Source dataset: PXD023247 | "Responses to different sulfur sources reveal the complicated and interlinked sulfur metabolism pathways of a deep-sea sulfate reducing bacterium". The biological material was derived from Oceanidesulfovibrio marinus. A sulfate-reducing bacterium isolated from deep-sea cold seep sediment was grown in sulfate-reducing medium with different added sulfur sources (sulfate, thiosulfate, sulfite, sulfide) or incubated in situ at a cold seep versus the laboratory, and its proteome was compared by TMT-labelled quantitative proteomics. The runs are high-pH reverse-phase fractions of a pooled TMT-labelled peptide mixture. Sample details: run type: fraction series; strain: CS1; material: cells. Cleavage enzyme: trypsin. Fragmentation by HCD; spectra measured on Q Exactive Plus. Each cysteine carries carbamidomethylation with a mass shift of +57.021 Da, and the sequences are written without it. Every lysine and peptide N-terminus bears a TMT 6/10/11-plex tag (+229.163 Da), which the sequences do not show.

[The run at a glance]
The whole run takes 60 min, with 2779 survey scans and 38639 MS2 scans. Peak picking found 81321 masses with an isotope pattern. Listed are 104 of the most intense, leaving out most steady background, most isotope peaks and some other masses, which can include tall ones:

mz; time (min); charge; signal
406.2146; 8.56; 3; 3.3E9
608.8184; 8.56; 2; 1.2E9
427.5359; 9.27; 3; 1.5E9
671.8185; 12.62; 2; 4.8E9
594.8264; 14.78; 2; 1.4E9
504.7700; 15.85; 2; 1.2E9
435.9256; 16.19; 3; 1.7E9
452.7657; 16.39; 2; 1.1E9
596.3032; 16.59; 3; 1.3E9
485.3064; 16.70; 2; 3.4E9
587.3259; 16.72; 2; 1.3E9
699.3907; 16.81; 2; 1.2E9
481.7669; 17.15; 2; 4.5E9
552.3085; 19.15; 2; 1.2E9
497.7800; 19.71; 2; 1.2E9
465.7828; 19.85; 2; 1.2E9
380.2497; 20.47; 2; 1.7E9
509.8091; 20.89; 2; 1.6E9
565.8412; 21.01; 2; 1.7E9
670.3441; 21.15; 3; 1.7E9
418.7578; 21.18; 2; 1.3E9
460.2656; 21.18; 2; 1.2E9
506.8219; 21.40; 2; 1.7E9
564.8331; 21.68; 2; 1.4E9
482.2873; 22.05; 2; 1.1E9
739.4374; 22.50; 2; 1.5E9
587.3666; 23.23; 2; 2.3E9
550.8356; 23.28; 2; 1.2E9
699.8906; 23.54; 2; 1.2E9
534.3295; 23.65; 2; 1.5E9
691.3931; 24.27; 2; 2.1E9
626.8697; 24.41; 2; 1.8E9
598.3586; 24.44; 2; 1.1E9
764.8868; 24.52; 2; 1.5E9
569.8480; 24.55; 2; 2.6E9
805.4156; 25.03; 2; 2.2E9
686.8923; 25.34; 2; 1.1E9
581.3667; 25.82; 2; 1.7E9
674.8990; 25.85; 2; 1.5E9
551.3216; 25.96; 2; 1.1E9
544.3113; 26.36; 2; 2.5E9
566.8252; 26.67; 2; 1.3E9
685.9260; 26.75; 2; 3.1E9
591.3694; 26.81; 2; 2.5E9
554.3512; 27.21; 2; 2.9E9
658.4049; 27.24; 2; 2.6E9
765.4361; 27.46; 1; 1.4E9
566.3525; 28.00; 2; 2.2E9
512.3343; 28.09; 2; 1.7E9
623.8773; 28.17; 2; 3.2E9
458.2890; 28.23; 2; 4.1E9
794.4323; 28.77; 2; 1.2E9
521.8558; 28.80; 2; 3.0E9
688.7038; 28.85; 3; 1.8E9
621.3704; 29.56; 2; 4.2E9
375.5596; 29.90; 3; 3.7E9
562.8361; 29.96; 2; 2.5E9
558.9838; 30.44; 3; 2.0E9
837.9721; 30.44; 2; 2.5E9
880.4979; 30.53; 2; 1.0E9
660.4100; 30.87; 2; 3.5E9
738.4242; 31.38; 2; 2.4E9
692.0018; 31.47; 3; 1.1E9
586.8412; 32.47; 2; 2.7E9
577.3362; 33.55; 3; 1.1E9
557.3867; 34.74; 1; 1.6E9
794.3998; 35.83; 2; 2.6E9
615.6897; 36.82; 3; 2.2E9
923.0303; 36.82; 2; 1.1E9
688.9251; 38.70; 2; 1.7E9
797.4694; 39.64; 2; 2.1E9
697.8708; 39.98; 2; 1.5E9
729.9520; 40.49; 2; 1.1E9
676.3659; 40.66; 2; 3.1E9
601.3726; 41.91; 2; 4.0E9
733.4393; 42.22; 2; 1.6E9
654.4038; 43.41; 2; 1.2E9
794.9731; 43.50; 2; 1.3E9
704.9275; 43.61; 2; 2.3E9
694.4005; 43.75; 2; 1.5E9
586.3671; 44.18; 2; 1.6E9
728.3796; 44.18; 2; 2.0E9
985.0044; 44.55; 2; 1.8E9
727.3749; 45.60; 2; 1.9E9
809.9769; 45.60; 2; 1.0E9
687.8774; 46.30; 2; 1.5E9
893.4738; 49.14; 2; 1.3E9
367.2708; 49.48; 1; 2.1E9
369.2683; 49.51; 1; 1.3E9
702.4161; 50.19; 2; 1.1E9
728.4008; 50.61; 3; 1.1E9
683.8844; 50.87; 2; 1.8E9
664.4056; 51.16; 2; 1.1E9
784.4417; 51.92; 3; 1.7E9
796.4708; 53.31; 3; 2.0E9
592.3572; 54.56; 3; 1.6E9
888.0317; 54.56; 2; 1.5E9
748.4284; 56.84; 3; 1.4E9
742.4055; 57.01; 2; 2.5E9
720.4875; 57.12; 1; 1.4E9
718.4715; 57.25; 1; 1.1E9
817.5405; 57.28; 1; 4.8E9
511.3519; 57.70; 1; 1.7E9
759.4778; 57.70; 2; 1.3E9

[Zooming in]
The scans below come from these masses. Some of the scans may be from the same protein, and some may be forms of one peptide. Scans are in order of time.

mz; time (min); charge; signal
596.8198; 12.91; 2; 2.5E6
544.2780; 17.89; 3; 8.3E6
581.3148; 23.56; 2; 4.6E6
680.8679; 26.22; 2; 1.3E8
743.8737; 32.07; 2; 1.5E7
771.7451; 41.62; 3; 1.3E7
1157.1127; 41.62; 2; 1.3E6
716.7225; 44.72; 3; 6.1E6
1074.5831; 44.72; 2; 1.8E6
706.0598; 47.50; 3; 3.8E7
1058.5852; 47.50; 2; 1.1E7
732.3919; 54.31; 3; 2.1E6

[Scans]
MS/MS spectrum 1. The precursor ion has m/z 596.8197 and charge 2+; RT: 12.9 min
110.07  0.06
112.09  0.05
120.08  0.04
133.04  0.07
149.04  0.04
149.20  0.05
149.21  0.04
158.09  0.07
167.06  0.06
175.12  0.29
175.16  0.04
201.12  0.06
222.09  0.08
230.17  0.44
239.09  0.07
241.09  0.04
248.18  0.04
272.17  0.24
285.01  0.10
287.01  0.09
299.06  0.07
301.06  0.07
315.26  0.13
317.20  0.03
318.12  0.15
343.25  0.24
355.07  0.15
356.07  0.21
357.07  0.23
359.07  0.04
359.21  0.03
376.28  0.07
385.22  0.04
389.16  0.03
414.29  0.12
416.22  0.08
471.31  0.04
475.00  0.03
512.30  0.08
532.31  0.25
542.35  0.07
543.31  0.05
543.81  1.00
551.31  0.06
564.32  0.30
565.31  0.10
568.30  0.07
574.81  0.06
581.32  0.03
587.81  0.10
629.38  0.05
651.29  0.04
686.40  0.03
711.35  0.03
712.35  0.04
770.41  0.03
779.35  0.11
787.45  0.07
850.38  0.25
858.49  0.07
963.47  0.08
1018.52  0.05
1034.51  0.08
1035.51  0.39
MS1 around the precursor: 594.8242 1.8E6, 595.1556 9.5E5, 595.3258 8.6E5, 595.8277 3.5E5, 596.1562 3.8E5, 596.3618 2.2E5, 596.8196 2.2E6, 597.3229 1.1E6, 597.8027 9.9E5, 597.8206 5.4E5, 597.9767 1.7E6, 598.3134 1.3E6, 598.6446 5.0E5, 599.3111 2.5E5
Identified fragments: immonium R-NH3 (112.09); immonium C(cam) (133.04); y1-NH3 (158.09); y1 (175.12); intact tag (230.17); a1 (315.26); y2-NH3 (318.12); b1 (343.25); y3-NH3 (389.16); b2 (414.29); b3 (471.31); b4 (542.35); parent-H2O^2 (587.81); b5 (629.38); y6 (651.29); b6 (686.40); y8 (779.35); b7 (787.45); y9 (850.38); b8 (858.49); b9 (1018.52)
Sequence: LAGASGTACR [99%]
Source protein: LamG domain-containing protein (E8L03_20020, A0ABX6NKG2)

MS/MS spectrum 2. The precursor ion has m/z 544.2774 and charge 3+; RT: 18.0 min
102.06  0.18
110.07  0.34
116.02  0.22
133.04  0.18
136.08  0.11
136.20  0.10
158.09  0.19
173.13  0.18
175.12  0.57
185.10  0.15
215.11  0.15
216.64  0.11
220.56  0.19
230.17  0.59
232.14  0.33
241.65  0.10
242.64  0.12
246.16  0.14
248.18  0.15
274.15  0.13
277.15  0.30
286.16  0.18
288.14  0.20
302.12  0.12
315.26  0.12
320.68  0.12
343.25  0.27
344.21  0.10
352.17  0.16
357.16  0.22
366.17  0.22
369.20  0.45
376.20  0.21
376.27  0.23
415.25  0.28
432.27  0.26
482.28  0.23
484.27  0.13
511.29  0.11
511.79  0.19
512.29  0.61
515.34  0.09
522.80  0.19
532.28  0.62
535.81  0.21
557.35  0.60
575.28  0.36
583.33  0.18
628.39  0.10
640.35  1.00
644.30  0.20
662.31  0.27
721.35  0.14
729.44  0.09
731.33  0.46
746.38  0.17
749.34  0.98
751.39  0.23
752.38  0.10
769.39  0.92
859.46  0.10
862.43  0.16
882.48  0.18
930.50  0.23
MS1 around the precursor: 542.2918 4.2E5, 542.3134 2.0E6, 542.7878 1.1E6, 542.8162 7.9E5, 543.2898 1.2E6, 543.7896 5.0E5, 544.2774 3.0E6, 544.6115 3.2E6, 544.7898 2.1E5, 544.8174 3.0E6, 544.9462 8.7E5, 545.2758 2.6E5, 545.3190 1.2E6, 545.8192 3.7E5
Identified fragments: immonium E (102.06); immonium H (110.07); immonium C(cam) (133.04); y1-NH3 (158.09); y1 (175.12); y3^2 (185.10); y2-NH3 (215.11); intact tag (230.17); y2 (232.14); y4^2 (241.65); y6^2 (320.68); b1 (344.21); y3-NH3 (352.17); y3 (369.20); y7-H2O^2 (376.20); b2 (415.25); y4 (482.28); b3 (575.28); y5 (583.33); y6 (640.35); y12^2 (644.30); b4 (662.31); a5 (721.35); b5-H2O (731.33); b5 (749.34); y7-H2O (751.39); y7 (769.39); b6 (862.43); y8 (882.48)
Sequence: NACSSIEGTLHGR [99%]
Source protein: Uncharacterized protein (DQK91_17765, A0A6P1ZCB2)
Looks chimeric with: LVDATQGR, 2+, precursor 544.82. Ions: y5 (532.28); b3 (557.35); b4 (628.39); b5 (729.44); y7 (746.38)

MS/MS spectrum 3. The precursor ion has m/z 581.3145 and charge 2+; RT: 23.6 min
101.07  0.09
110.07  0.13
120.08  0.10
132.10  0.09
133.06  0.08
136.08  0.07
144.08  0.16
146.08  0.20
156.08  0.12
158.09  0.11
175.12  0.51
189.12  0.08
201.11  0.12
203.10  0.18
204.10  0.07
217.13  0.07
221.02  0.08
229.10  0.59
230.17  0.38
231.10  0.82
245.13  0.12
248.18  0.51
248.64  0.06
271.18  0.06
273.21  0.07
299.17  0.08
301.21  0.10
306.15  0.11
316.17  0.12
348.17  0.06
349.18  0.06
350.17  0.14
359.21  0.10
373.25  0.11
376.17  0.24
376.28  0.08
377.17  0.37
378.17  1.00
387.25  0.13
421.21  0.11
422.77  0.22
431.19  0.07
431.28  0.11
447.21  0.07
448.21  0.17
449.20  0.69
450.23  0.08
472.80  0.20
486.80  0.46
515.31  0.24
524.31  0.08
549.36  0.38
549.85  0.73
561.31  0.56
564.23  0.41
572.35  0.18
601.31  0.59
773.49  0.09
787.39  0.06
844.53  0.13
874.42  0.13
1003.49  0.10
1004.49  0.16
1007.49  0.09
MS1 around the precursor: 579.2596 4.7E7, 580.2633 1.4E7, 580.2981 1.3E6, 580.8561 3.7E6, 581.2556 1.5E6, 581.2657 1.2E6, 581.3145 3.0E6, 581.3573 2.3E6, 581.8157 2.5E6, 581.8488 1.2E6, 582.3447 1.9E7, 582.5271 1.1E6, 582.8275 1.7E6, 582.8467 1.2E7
Identified fragments: immonium Q (101.07); y1-NH3 (158.09); y1 (175.12); intact tag (230.17); y2-NH3 (271.18); a1 (273.21); b1 (301.21); y4 (561.31); b4 (601.31); b5 (787.39); b6 (874.42)
Sequence: AQGDWSIR [98%]
Source protein: Uncharacterized protein (DQK91_17765, A0A6P1ZCB2)

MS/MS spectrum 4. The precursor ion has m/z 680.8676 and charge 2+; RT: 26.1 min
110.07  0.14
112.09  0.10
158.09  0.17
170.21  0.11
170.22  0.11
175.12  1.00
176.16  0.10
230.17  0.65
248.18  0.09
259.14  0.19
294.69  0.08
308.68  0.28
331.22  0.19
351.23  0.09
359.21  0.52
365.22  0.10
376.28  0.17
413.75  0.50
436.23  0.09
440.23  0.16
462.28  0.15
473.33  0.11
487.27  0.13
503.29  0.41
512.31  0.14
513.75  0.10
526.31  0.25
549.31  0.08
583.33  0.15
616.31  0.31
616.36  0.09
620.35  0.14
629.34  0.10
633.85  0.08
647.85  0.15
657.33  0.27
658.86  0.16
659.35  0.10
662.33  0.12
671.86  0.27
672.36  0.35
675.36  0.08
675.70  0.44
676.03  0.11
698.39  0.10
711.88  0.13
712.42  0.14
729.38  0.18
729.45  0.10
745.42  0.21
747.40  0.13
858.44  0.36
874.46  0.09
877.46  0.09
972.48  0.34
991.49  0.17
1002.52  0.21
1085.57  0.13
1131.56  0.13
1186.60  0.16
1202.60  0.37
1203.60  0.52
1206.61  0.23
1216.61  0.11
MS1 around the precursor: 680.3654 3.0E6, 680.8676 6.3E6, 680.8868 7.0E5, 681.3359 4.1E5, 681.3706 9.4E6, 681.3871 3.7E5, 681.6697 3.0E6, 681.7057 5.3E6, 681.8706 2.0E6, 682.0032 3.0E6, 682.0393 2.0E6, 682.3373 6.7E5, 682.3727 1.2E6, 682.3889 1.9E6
Identified fragments: immonium R-NH3 (112.09); y1-NH3 (158.09); y1 (175.12); intact tag (230.17); y2-NH3 (259.14); a1 (331.22); b1 (359.21); b2 (487.27); y4 (503.29); b3 (616.31); parent-H2O^2 (671.86); parent-NH3^2 (672.36); y6 (745.42); b5 (858.44); y7 (874.46); b6 (972.48); y8 (1002.52); b7 (1085.57); b8 (1186.60)
Sequence: EQELENLTR [99%]
Source protein: diguanylate cyclase (DQK91_08335, A0A6P1ZHD6)

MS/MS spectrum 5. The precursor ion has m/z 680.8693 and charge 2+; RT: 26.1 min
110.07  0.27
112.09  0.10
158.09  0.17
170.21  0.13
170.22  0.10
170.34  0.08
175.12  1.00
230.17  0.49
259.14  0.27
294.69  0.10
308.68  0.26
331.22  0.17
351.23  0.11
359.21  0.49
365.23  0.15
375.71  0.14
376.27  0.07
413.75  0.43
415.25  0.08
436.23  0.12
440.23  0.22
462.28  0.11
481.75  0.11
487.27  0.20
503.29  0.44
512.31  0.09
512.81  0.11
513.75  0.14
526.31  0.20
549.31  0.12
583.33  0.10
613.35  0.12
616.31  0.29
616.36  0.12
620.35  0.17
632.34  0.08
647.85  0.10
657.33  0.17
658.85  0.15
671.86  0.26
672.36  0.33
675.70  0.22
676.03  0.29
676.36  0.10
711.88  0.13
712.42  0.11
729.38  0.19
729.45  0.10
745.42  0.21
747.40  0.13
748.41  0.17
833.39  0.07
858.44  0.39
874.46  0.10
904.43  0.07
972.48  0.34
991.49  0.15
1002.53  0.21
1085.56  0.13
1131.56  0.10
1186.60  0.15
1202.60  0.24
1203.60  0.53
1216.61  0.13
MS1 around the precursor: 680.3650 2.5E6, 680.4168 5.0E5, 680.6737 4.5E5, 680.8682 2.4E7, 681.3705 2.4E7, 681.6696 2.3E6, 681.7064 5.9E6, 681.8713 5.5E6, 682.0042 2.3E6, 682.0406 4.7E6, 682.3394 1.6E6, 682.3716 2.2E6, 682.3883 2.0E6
Same precursor as scan 4 and at about the same time. Shared peaks include scan 4's b5, b6, b7, y1, y4, y6, y7 and y8.
Identified fragments: immonium R-NH3 (112.09); y1-NH3 (158.09); y1 (175.12); intact tag (230.17); y2-NH3 (259.14); a1 (331.22); b1 (359.21); b2 (487.27); y4 (503.29); b3 (616.31); y5 (632.34); parent-H2O^2 (671.86); parent-NH3^2 (672.36); y6 (745.42); b5 (858.44); y7 (874.46); b6 (972.48); y8 (1002.53); b7 (1085.56)
Sequence: EQELENLTR [99%]
Source protein: diguanylate cyclase (DQK91_08335, A0A6P1ZHD6)

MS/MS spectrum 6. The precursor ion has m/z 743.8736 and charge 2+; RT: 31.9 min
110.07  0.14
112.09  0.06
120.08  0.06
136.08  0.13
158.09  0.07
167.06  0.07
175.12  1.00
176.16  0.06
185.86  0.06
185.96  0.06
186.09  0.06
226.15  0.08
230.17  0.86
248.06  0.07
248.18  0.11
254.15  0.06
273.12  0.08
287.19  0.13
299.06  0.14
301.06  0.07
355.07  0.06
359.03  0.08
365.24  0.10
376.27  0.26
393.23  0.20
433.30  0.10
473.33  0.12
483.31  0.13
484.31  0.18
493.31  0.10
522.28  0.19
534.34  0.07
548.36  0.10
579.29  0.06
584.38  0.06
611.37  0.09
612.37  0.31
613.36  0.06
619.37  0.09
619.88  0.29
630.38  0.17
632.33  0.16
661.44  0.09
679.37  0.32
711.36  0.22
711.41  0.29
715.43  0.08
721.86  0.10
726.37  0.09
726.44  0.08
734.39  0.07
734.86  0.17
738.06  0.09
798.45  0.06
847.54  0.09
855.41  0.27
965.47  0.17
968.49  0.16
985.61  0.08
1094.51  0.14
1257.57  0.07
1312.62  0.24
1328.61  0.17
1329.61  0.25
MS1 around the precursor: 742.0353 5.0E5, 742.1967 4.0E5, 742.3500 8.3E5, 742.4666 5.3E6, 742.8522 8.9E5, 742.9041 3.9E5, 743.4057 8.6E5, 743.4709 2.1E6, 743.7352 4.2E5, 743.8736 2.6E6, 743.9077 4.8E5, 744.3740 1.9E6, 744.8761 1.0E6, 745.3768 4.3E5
Identified fragments: immonium R-NH3 (112.09); immonium F (120.08); immonium Y (136.08); y1-NH3 (158.09); y1 (175.12); intact tag (230.17); y2-NH3 (273.12); a1 (365.24); b1 (393.23); b2 (522.28); b3 (579.29); y5 (632.33); b4 (726.37); parent-H2O^2 (734.86); b5 (855.41); y8 (965.47); b6 (968.49); y9 (1094.51); b9 (1312.62)
Sequence: YEGFELTQDR [99%]
Source protein: Uncharacterized protein (DQK91_17765, A0A6P1ZCB2)

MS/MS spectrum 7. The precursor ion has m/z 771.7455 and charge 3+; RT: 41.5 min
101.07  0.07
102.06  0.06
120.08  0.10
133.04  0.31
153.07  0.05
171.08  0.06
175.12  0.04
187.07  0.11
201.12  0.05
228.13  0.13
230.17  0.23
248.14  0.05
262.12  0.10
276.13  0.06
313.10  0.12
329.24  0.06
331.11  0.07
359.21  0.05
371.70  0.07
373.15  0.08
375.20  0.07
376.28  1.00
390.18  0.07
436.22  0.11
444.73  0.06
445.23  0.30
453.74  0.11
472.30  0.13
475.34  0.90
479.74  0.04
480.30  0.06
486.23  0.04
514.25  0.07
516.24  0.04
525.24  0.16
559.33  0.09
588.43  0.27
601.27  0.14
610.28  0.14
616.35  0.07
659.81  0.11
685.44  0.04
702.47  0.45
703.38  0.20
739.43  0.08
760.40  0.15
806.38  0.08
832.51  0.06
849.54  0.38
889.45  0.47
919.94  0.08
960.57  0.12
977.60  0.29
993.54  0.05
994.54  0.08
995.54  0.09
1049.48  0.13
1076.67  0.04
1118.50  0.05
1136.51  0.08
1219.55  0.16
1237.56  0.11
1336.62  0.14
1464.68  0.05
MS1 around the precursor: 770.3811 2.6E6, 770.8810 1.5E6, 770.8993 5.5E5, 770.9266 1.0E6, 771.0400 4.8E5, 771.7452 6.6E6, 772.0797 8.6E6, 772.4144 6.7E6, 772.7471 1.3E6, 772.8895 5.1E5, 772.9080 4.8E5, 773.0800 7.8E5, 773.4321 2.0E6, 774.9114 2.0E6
Identified fragments: immonium Q (101.07); immonium E (102.06); immonium F (120.08); immonium C(cam) (133.04); internal GE (187.07); internal IS (201.12); internal VQ (228.13); intact tag (230.17); internal QF-CO (248.14); internal FN (262.12); internal QF (276.13); b1 (359.21); internal VQF (375.20); y1 (376.28); internal QFN (390.18); b2 (472.30); y2 (475.34); b3 (559.33); y3 (588.43); b4 (616.35); y4-NH3 (685.44); y4 (702.47); b5 (703.38); b6 (760.40); y5-NH3 (832.51); y5 (849.54); b7 (889.45); y6-NH3 (960.57); y6 (977.60); b8 (1049.48); y7 (1076.67); b9-H2O (1118.50); b9 (1136.51); b10-H2O (1219.55); b10 (1237.56); b11 (1336.62); b12 (1464.68)
Sequence: EISGSGECSTVQFNLVK [99%]
Source protein: Uncharacterized protein (DQK91_17765, A0A6P1ZCB2)

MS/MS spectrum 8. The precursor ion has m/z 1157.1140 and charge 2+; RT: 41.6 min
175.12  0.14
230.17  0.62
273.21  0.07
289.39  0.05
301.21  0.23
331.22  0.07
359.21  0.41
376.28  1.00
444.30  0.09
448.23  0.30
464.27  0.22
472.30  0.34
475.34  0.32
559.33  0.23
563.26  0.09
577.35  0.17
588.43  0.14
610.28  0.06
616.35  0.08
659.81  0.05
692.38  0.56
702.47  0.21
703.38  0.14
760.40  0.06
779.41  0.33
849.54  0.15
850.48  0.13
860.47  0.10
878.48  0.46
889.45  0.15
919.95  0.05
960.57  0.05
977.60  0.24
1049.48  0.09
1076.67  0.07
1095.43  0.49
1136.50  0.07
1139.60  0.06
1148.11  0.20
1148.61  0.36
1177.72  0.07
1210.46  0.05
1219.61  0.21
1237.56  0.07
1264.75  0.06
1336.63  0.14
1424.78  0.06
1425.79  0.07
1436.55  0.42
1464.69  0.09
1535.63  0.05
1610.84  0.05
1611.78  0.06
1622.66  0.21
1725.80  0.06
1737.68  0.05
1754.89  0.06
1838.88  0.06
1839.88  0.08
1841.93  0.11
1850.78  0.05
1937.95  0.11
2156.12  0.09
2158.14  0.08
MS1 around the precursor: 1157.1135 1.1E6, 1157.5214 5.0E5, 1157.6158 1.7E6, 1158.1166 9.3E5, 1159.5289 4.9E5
The same neutral mass as scan 7, in a different charge state and at about the same time. The peaks in common include scan 7's b12, y1, y2, y3, y4, y5, y6 and y7.
Identified fragments: intact tag (230.17); a1 (331.22); b1 (359.21); y1 (376.28); a2 (444.30); b2 (472.30); y2 (475.34); b3 (559.33); y3 (588.43); b4 (616.35); y4 (702.47); b5 (703.38); b6 (760.40); y5 (849.54); b7 (889.45); y6-NH3 (960.57); y6 (977.60); b8 (1049.48); y7 (1076.67); b9 (1136.50); parent-H2O^2 (1148.11); parent-NH3^2 (1148.61); y8 (1177.72); b10 (1237.56); y9 (1264.75); b11 (1336.63); y10 (1424.78); y10 M+1 (1425.79); b12 (1464.69); y12 (1610.84); b14 (1725.80); y14 (1754.89); b15 (1838.88); b15 M+1 (1839.88); y15 (1841.93); b16 (1937.95)
Sequence: EISGSGECSTVQFNLVK [99%]
Source protein: Uncharacterized protein (DQK91_17765, A0A6P1ZCB2)
Looks chimeric with: AYLDSVPEDGWCEDCLR, 2+, precursor 1157.52. Ions: y1 (175.12); y3 (448.23); b2 (464.27); y4 (563.26); b3 (577.35); b4 (692.38); b5 (779.41); b6 (878.48); y8 (1095.43); y9 (1210.46); b9 (1219.61); y11 (1436.55); y12 (1535.63); y13 (1622.66); y14 (1737.68)

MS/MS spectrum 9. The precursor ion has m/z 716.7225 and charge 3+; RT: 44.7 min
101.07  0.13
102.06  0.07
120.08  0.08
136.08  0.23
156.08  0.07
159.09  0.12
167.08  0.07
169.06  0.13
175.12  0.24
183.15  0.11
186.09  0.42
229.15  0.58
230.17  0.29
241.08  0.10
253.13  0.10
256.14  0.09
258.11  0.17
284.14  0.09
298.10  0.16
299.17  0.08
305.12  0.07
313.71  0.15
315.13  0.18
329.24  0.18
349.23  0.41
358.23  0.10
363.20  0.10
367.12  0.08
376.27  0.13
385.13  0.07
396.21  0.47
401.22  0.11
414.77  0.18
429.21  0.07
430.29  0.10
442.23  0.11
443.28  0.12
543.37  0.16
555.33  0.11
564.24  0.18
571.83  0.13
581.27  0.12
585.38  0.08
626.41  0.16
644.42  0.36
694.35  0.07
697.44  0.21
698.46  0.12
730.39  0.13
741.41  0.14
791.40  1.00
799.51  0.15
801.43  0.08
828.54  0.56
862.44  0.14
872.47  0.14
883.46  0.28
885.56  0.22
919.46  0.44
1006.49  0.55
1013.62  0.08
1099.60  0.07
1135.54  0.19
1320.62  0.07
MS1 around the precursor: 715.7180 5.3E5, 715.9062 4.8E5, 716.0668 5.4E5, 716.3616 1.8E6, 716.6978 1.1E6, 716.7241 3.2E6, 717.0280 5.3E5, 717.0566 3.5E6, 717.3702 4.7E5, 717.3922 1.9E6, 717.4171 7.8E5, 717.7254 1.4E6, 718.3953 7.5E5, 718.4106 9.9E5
Identified fragments: immonium Q (101.07); immonium E (102.06); immonium W (159.09); y1 (175.12); internal GQ (186.09); intact tag (230.17); internal QE (258.11); internal IGQ (299.17); internal GQE (315.13); b1 (329.24); y3 (363.20); y6^2 (396.21); internal PLW[Dioxidation] (429.21); b2 (430.29); b3 (543.37); y4-NH3 (564.24); y4 (581.27); b4-H2O (626.41); b4 (644.42); y5 (694.35); b5-H2O (697.44); y6 (791.40); b6 (828.54); y7 (862.44); b7 (885.56); y8 (919.46); y9 (1006.49); b8 (1013.62); y10 (1135.54); y12 (1320.62)
Sequence: VTITAIGQESGAPLW[Dioxidation]STR [90%]
Source protein: Uncharacterized protein (DQK91_17765, A0A6P1ZCB2)

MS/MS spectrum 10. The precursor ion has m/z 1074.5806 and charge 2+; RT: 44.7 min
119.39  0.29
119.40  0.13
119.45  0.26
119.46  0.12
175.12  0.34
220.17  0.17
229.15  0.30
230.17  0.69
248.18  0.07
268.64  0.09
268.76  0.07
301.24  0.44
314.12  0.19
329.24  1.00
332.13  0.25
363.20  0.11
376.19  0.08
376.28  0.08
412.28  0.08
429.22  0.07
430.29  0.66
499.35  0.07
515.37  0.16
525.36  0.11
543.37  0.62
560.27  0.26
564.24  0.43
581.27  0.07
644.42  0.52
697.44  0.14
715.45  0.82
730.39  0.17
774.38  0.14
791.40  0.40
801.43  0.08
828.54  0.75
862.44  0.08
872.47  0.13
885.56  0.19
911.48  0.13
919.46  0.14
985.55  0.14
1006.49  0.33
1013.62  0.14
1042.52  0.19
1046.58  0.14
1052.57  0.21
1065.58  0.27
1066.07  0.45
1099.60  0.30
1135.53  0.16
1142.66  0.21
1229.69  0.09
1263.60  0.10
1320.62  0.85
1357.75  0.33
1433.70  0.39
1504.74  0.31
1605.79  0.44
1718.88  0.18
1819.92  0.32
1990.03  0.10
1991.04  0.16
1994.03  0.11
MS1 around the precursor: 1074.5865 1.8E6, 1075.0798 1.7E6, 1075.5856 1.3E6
The same neutral mass as scan 9, in a different charge state and at about the same time. Shared peaks include that scan's y3, y4, y6, y7, y8, y9, y10 and y12.
Identified fragments: y1 (175.12); intact tag (230.17); a1 (301.24); b1 (329.24); y3 (363.20); b2-H2O (412.28); internal PLW[Dioxidation] (429.22); b2 (430.29); a3 (515.37); b3-H2O (525.36); b3 (543.37); y4-NH3 (564.24); y4 (581.27); b4 (644.42); b5-H2O (697.44); b5 (715.45); y6-NH3 (774.38); y6 (791.40); b6 (828.54); y7 (862.44); b7 (885.56); y8 (919.46); y9 (1006.49); b8 (1013.62); parent-H2O^2 (1065.58); parent-NH3^2 (1066.07); y10 (1135.53); b9 (1142.66); b10 (1229.69); y11 (1263.60); y12 (1320.62); b12 (1357.75); y13 (1433.70); y14 (1504.74); y15 (1605.79); y16 (1718.88); y17 (1819.92)
Sequence: VTITAIGQESGAPLW[Dioxidation]STR [90%]
Source protein: Uncharacterized protein (DQK91_17765, A0A6P1ZCB2)

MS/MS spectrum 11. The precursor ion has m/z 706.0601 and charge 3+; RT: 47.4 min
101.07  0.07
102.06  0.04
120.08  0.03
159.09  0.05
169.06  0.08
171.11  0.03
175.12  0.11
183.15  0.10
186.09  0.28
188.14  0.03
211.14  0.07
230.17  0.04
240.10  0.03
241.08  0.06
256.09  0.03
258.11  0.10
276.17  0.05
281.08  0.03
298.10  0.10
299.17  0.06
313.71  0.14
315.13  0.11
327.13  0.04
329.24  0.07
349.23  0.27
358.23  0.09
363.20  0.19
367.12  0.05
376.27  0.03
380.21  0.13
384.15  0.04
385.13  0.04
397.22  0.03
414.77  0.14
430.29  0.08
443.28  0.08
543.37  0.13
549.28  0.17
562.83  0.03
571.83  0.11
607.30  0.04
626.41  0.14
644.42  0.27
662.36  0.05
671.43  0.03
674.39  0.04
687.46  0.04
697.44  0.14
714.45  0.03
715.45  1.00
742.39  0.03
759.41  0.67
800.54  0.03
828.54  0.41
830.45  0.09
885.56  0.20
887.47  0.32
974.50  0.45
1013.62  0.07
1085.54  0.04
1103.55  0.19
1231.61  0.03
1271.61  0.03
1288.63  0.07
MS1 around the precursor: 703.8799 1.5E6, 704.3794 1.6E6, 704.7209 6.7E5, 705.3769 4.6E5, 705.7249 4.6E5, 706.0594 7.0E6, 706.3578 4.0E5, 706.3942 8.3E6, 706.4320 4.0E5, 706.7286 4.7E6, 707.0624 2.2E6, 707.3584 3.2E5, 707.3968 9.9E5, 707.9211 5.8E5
Against scan 9, the neutral mass is about 31.99 Da lighter. The peaks in common include that scan's b2, b3, b4, b6, b7, b8, y1 and y3. Moved by the same mass, divided by the ion's charge: that scan's y4 to 549.28, y5 to 662.36, y6 to 759.41, y6^2 to 380.21, y7 to 830.45.
Identified fragments: immonium Q (101.07); immonium E (102.06); immonium W (159.09); internal IG (171.11); y1 (175.12); internal PL-CO (183.15); internal GQ (186.09); internal PL (211.14); intact tag (230.17); internal QE-H2O (240.10); internal QE (258.11); y2 (276.17); internal IGQ (299.17); internal GQE (315.13); b1 (329.24); y3 (363.20); y6^2 (380.21); internal PLW (397.22); b2 (430.29); b3 (543.37); y4 (549.28); y11-H2O^2 (607.30); b4-H2O (626.41); b4 (644.42); y5 (662.36); a5 (687.46); b5-H2O (697.44); b5 (715.45); y6-NH3 (742.39); y6 (759.41); a6 (800.54); b6 (828.54); y7 (830.45); b7 (885.56); y8 (887.47); y9 (974.50); b8 (1013.62); y10-H2O (1085.54); y10 (1103.55); y11 (1231.61); y12-NH3 (1271.61); y12 (1288.63)
Sequence: VTITAIGQESGAPLWSTR [99%]
Source protein: Uncharacterized protein (DQK91_17765, A0A6P1ZCB2)

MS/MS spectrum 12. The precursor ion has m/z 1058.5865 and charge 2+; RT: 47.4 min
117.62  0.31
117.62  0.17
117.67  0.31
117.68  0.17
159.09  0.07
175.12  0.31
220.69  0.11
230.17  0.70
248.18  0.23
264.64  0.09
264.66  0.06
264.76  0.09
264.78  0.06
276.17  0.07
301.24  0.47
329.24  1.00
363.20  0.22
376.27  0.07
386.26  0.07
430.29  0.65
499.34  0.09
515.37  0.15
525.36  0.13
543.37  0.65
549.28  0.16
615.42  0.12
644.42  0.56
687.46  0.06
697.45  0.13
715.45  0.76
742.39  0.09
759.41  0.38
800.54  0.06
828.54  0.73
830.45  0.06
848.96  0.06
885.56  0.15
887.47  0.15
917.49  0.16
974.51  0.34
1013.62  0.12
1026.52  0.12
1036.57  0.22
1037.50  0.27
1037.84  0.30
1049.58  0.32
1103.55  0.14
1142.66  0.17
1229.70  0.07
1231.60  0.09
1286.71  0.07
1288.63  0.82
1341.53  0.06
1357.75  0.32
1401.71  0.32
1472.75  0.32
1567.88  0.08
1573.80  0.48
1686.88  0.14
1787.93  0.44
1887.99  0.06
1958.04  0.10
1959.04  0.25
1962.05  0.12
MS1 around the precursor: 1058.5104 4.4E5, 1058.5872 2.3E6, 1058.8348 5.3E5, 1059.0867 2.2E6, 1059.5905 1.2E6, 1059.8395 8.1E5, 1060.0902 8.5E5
Same neutral mass as scan 11, at another charge and at about the same time. The peaks in common include that scan's y4, y6, y7, y8, y9, y10, y11 and y12.
Identified fragments: immonium W (159.09); y1 (175.12); intact tag (230.17); y2 (276.17); a1 (301.24); b1 (329.24); y3 (363.20); b2 (430.29); a3 (515.37); b3-H2O (525.36); b3 (543.37); y4 (549.28); b4 (644.42); a5 (687.46); b5-H2O (697.45); b5 (715.45); y6-NH3 (742.39); y6 (759.41); a6 (800.54); b6 (828.54); y7 (830.45); b7 (885.56); y8 (887.47); y9 (974.51); b8 (1013.62); parent-H2O^2 (1049.58); y10 (1103.55); b9 (1142.66); b10 (1229.70); y11 (1231.60); b11 (1286.71); y12 (1288.63); b12 (1357.75); y13 (1401.71); y14 (1472.75); b14 (1567.88); y15 (1573.80); y16 (1686.88); y17 (1787.93)
Sequence: VTITAIGQESGAPLWSTR [99%]
Source protein: Uncharacterized protein (DQK91_17765, A0A6P1ZCB2)

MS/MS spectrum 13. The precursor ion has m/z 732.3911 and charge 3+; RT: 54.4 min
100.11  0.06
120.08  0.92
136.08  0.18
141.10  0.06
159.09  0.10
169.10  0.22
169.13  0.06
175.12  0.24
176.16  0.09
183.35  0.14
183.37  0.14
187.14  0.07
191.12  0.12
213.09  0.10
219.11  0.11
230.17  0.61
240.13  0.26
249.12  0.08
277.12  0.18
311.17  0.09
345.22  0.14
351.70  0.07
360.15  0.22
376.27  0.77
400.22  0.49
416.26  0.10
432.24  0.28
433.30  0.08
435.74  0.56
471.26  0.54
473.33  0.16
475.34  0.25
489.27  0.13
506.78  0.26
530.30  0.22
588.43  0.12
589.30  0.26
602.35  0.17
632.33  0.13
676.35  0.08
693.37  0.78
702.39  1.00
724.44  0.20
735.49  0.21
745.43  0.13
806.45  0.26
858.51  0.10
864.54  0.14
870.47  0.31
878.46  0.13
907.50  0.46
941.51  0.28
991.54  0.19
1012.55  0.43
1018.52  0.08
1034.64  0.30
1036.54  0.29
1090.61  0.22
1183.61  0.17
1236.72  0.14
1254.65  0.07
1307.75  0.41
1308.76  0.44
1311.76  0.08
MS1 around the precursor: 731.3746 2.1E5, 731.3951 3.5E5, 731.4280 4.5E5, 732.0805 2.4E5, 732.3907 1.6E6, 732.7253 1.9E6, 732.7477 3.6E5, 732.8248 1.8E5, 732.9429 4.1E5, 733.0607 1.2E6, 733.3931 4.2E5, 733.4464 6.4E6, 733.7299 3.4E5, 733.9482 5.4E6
Identified fragments: immonium F (120.08); immonium Y (136.08); y1 (175.12); intact tag (230.17); internal PAA (240.13); internal PAAA (311.17); y3 (345.22); y4 (416.26); y5 (530.30); b3 (589.30); y6 (693.37); b4 (702.39); y7 (806.45); b6 (870.47); y8 (907.50); b7 (941.51); b8 (1012.55); y9-H2O (1018.52); y9 (1036.54); y10 (1183.61); y11 (1254.65)
Sequence: ETELPAAAFETIYNAGIR [99%]
Source protein: LamG domain-containing protein (E8L03_20020, A0ABX6NKG2)

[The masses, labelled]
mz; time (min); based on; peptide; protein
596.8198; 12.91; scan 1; LAGASGTACR; LamG domain-containing protein (A0ABX6NKG2)
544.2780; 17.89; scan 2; NACSSIEGTLHGR; Uncharacterized protein (A0A6P1ZCB2)
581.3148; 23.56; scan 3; AQGDWSIR; Uncharacterized protein (A0A6P1ZCB2)
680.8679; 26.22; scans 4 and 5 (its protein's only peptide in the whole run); EQELENLTR; diguanylate cyclase (A0A6P1ZHD6) (rests on one peptide)
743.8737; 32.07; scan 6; YEGFELTQDR; Uncharacterized protein (A0A6P1ZCB2)
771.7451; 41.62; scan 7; EISGSGECSTVQFNLVK; Uncharacterized protein (A0A6P1ZCB2)
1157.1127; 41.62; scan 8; EISGSGECSTVQFNLVK; Uncharacterized protein (A0A6P1ZCB2)
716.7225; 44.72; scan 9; VTITAIGQESGAPLW[Dioxidation]STR; Uncharacterized protein (A0A6P1ZCB2)
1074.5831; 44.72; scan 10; VTITAIGQESGAPLW[Dioxidation]STR; Uncharacterized protein (A0A6P1ZCB2)
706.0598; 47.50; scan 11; VTITAIGQESGAPLWSTR; Uncharacterized protein (A0A6P1ZCB2)
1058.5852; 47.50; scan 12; VTITAIGQESGAPLWSTR; Uncharacterized protein (A0A6P1ZCB2)
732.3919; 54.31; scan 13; ETELPAAAFETIYNAGIR; LamG domain-containing protein (A0ABX6NKG2)

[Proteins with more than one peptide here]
- Scans 1 and 13: 2 peptides of LamG domain-containing protein (E8L03_20020, A0ABX6NKG2). These scans cover residues 81-98 and 337-346 of its 820 residues.
- Scans 2, 3, 6, 7, 8, 9, 10, 11 and 12: 5 peptides of Uncharacterized protein (DQK91_17765, A0A6P1ZCB2). These scans cover residues 39-48, 67-84, 152-181 and 238-245 of its 282 residues.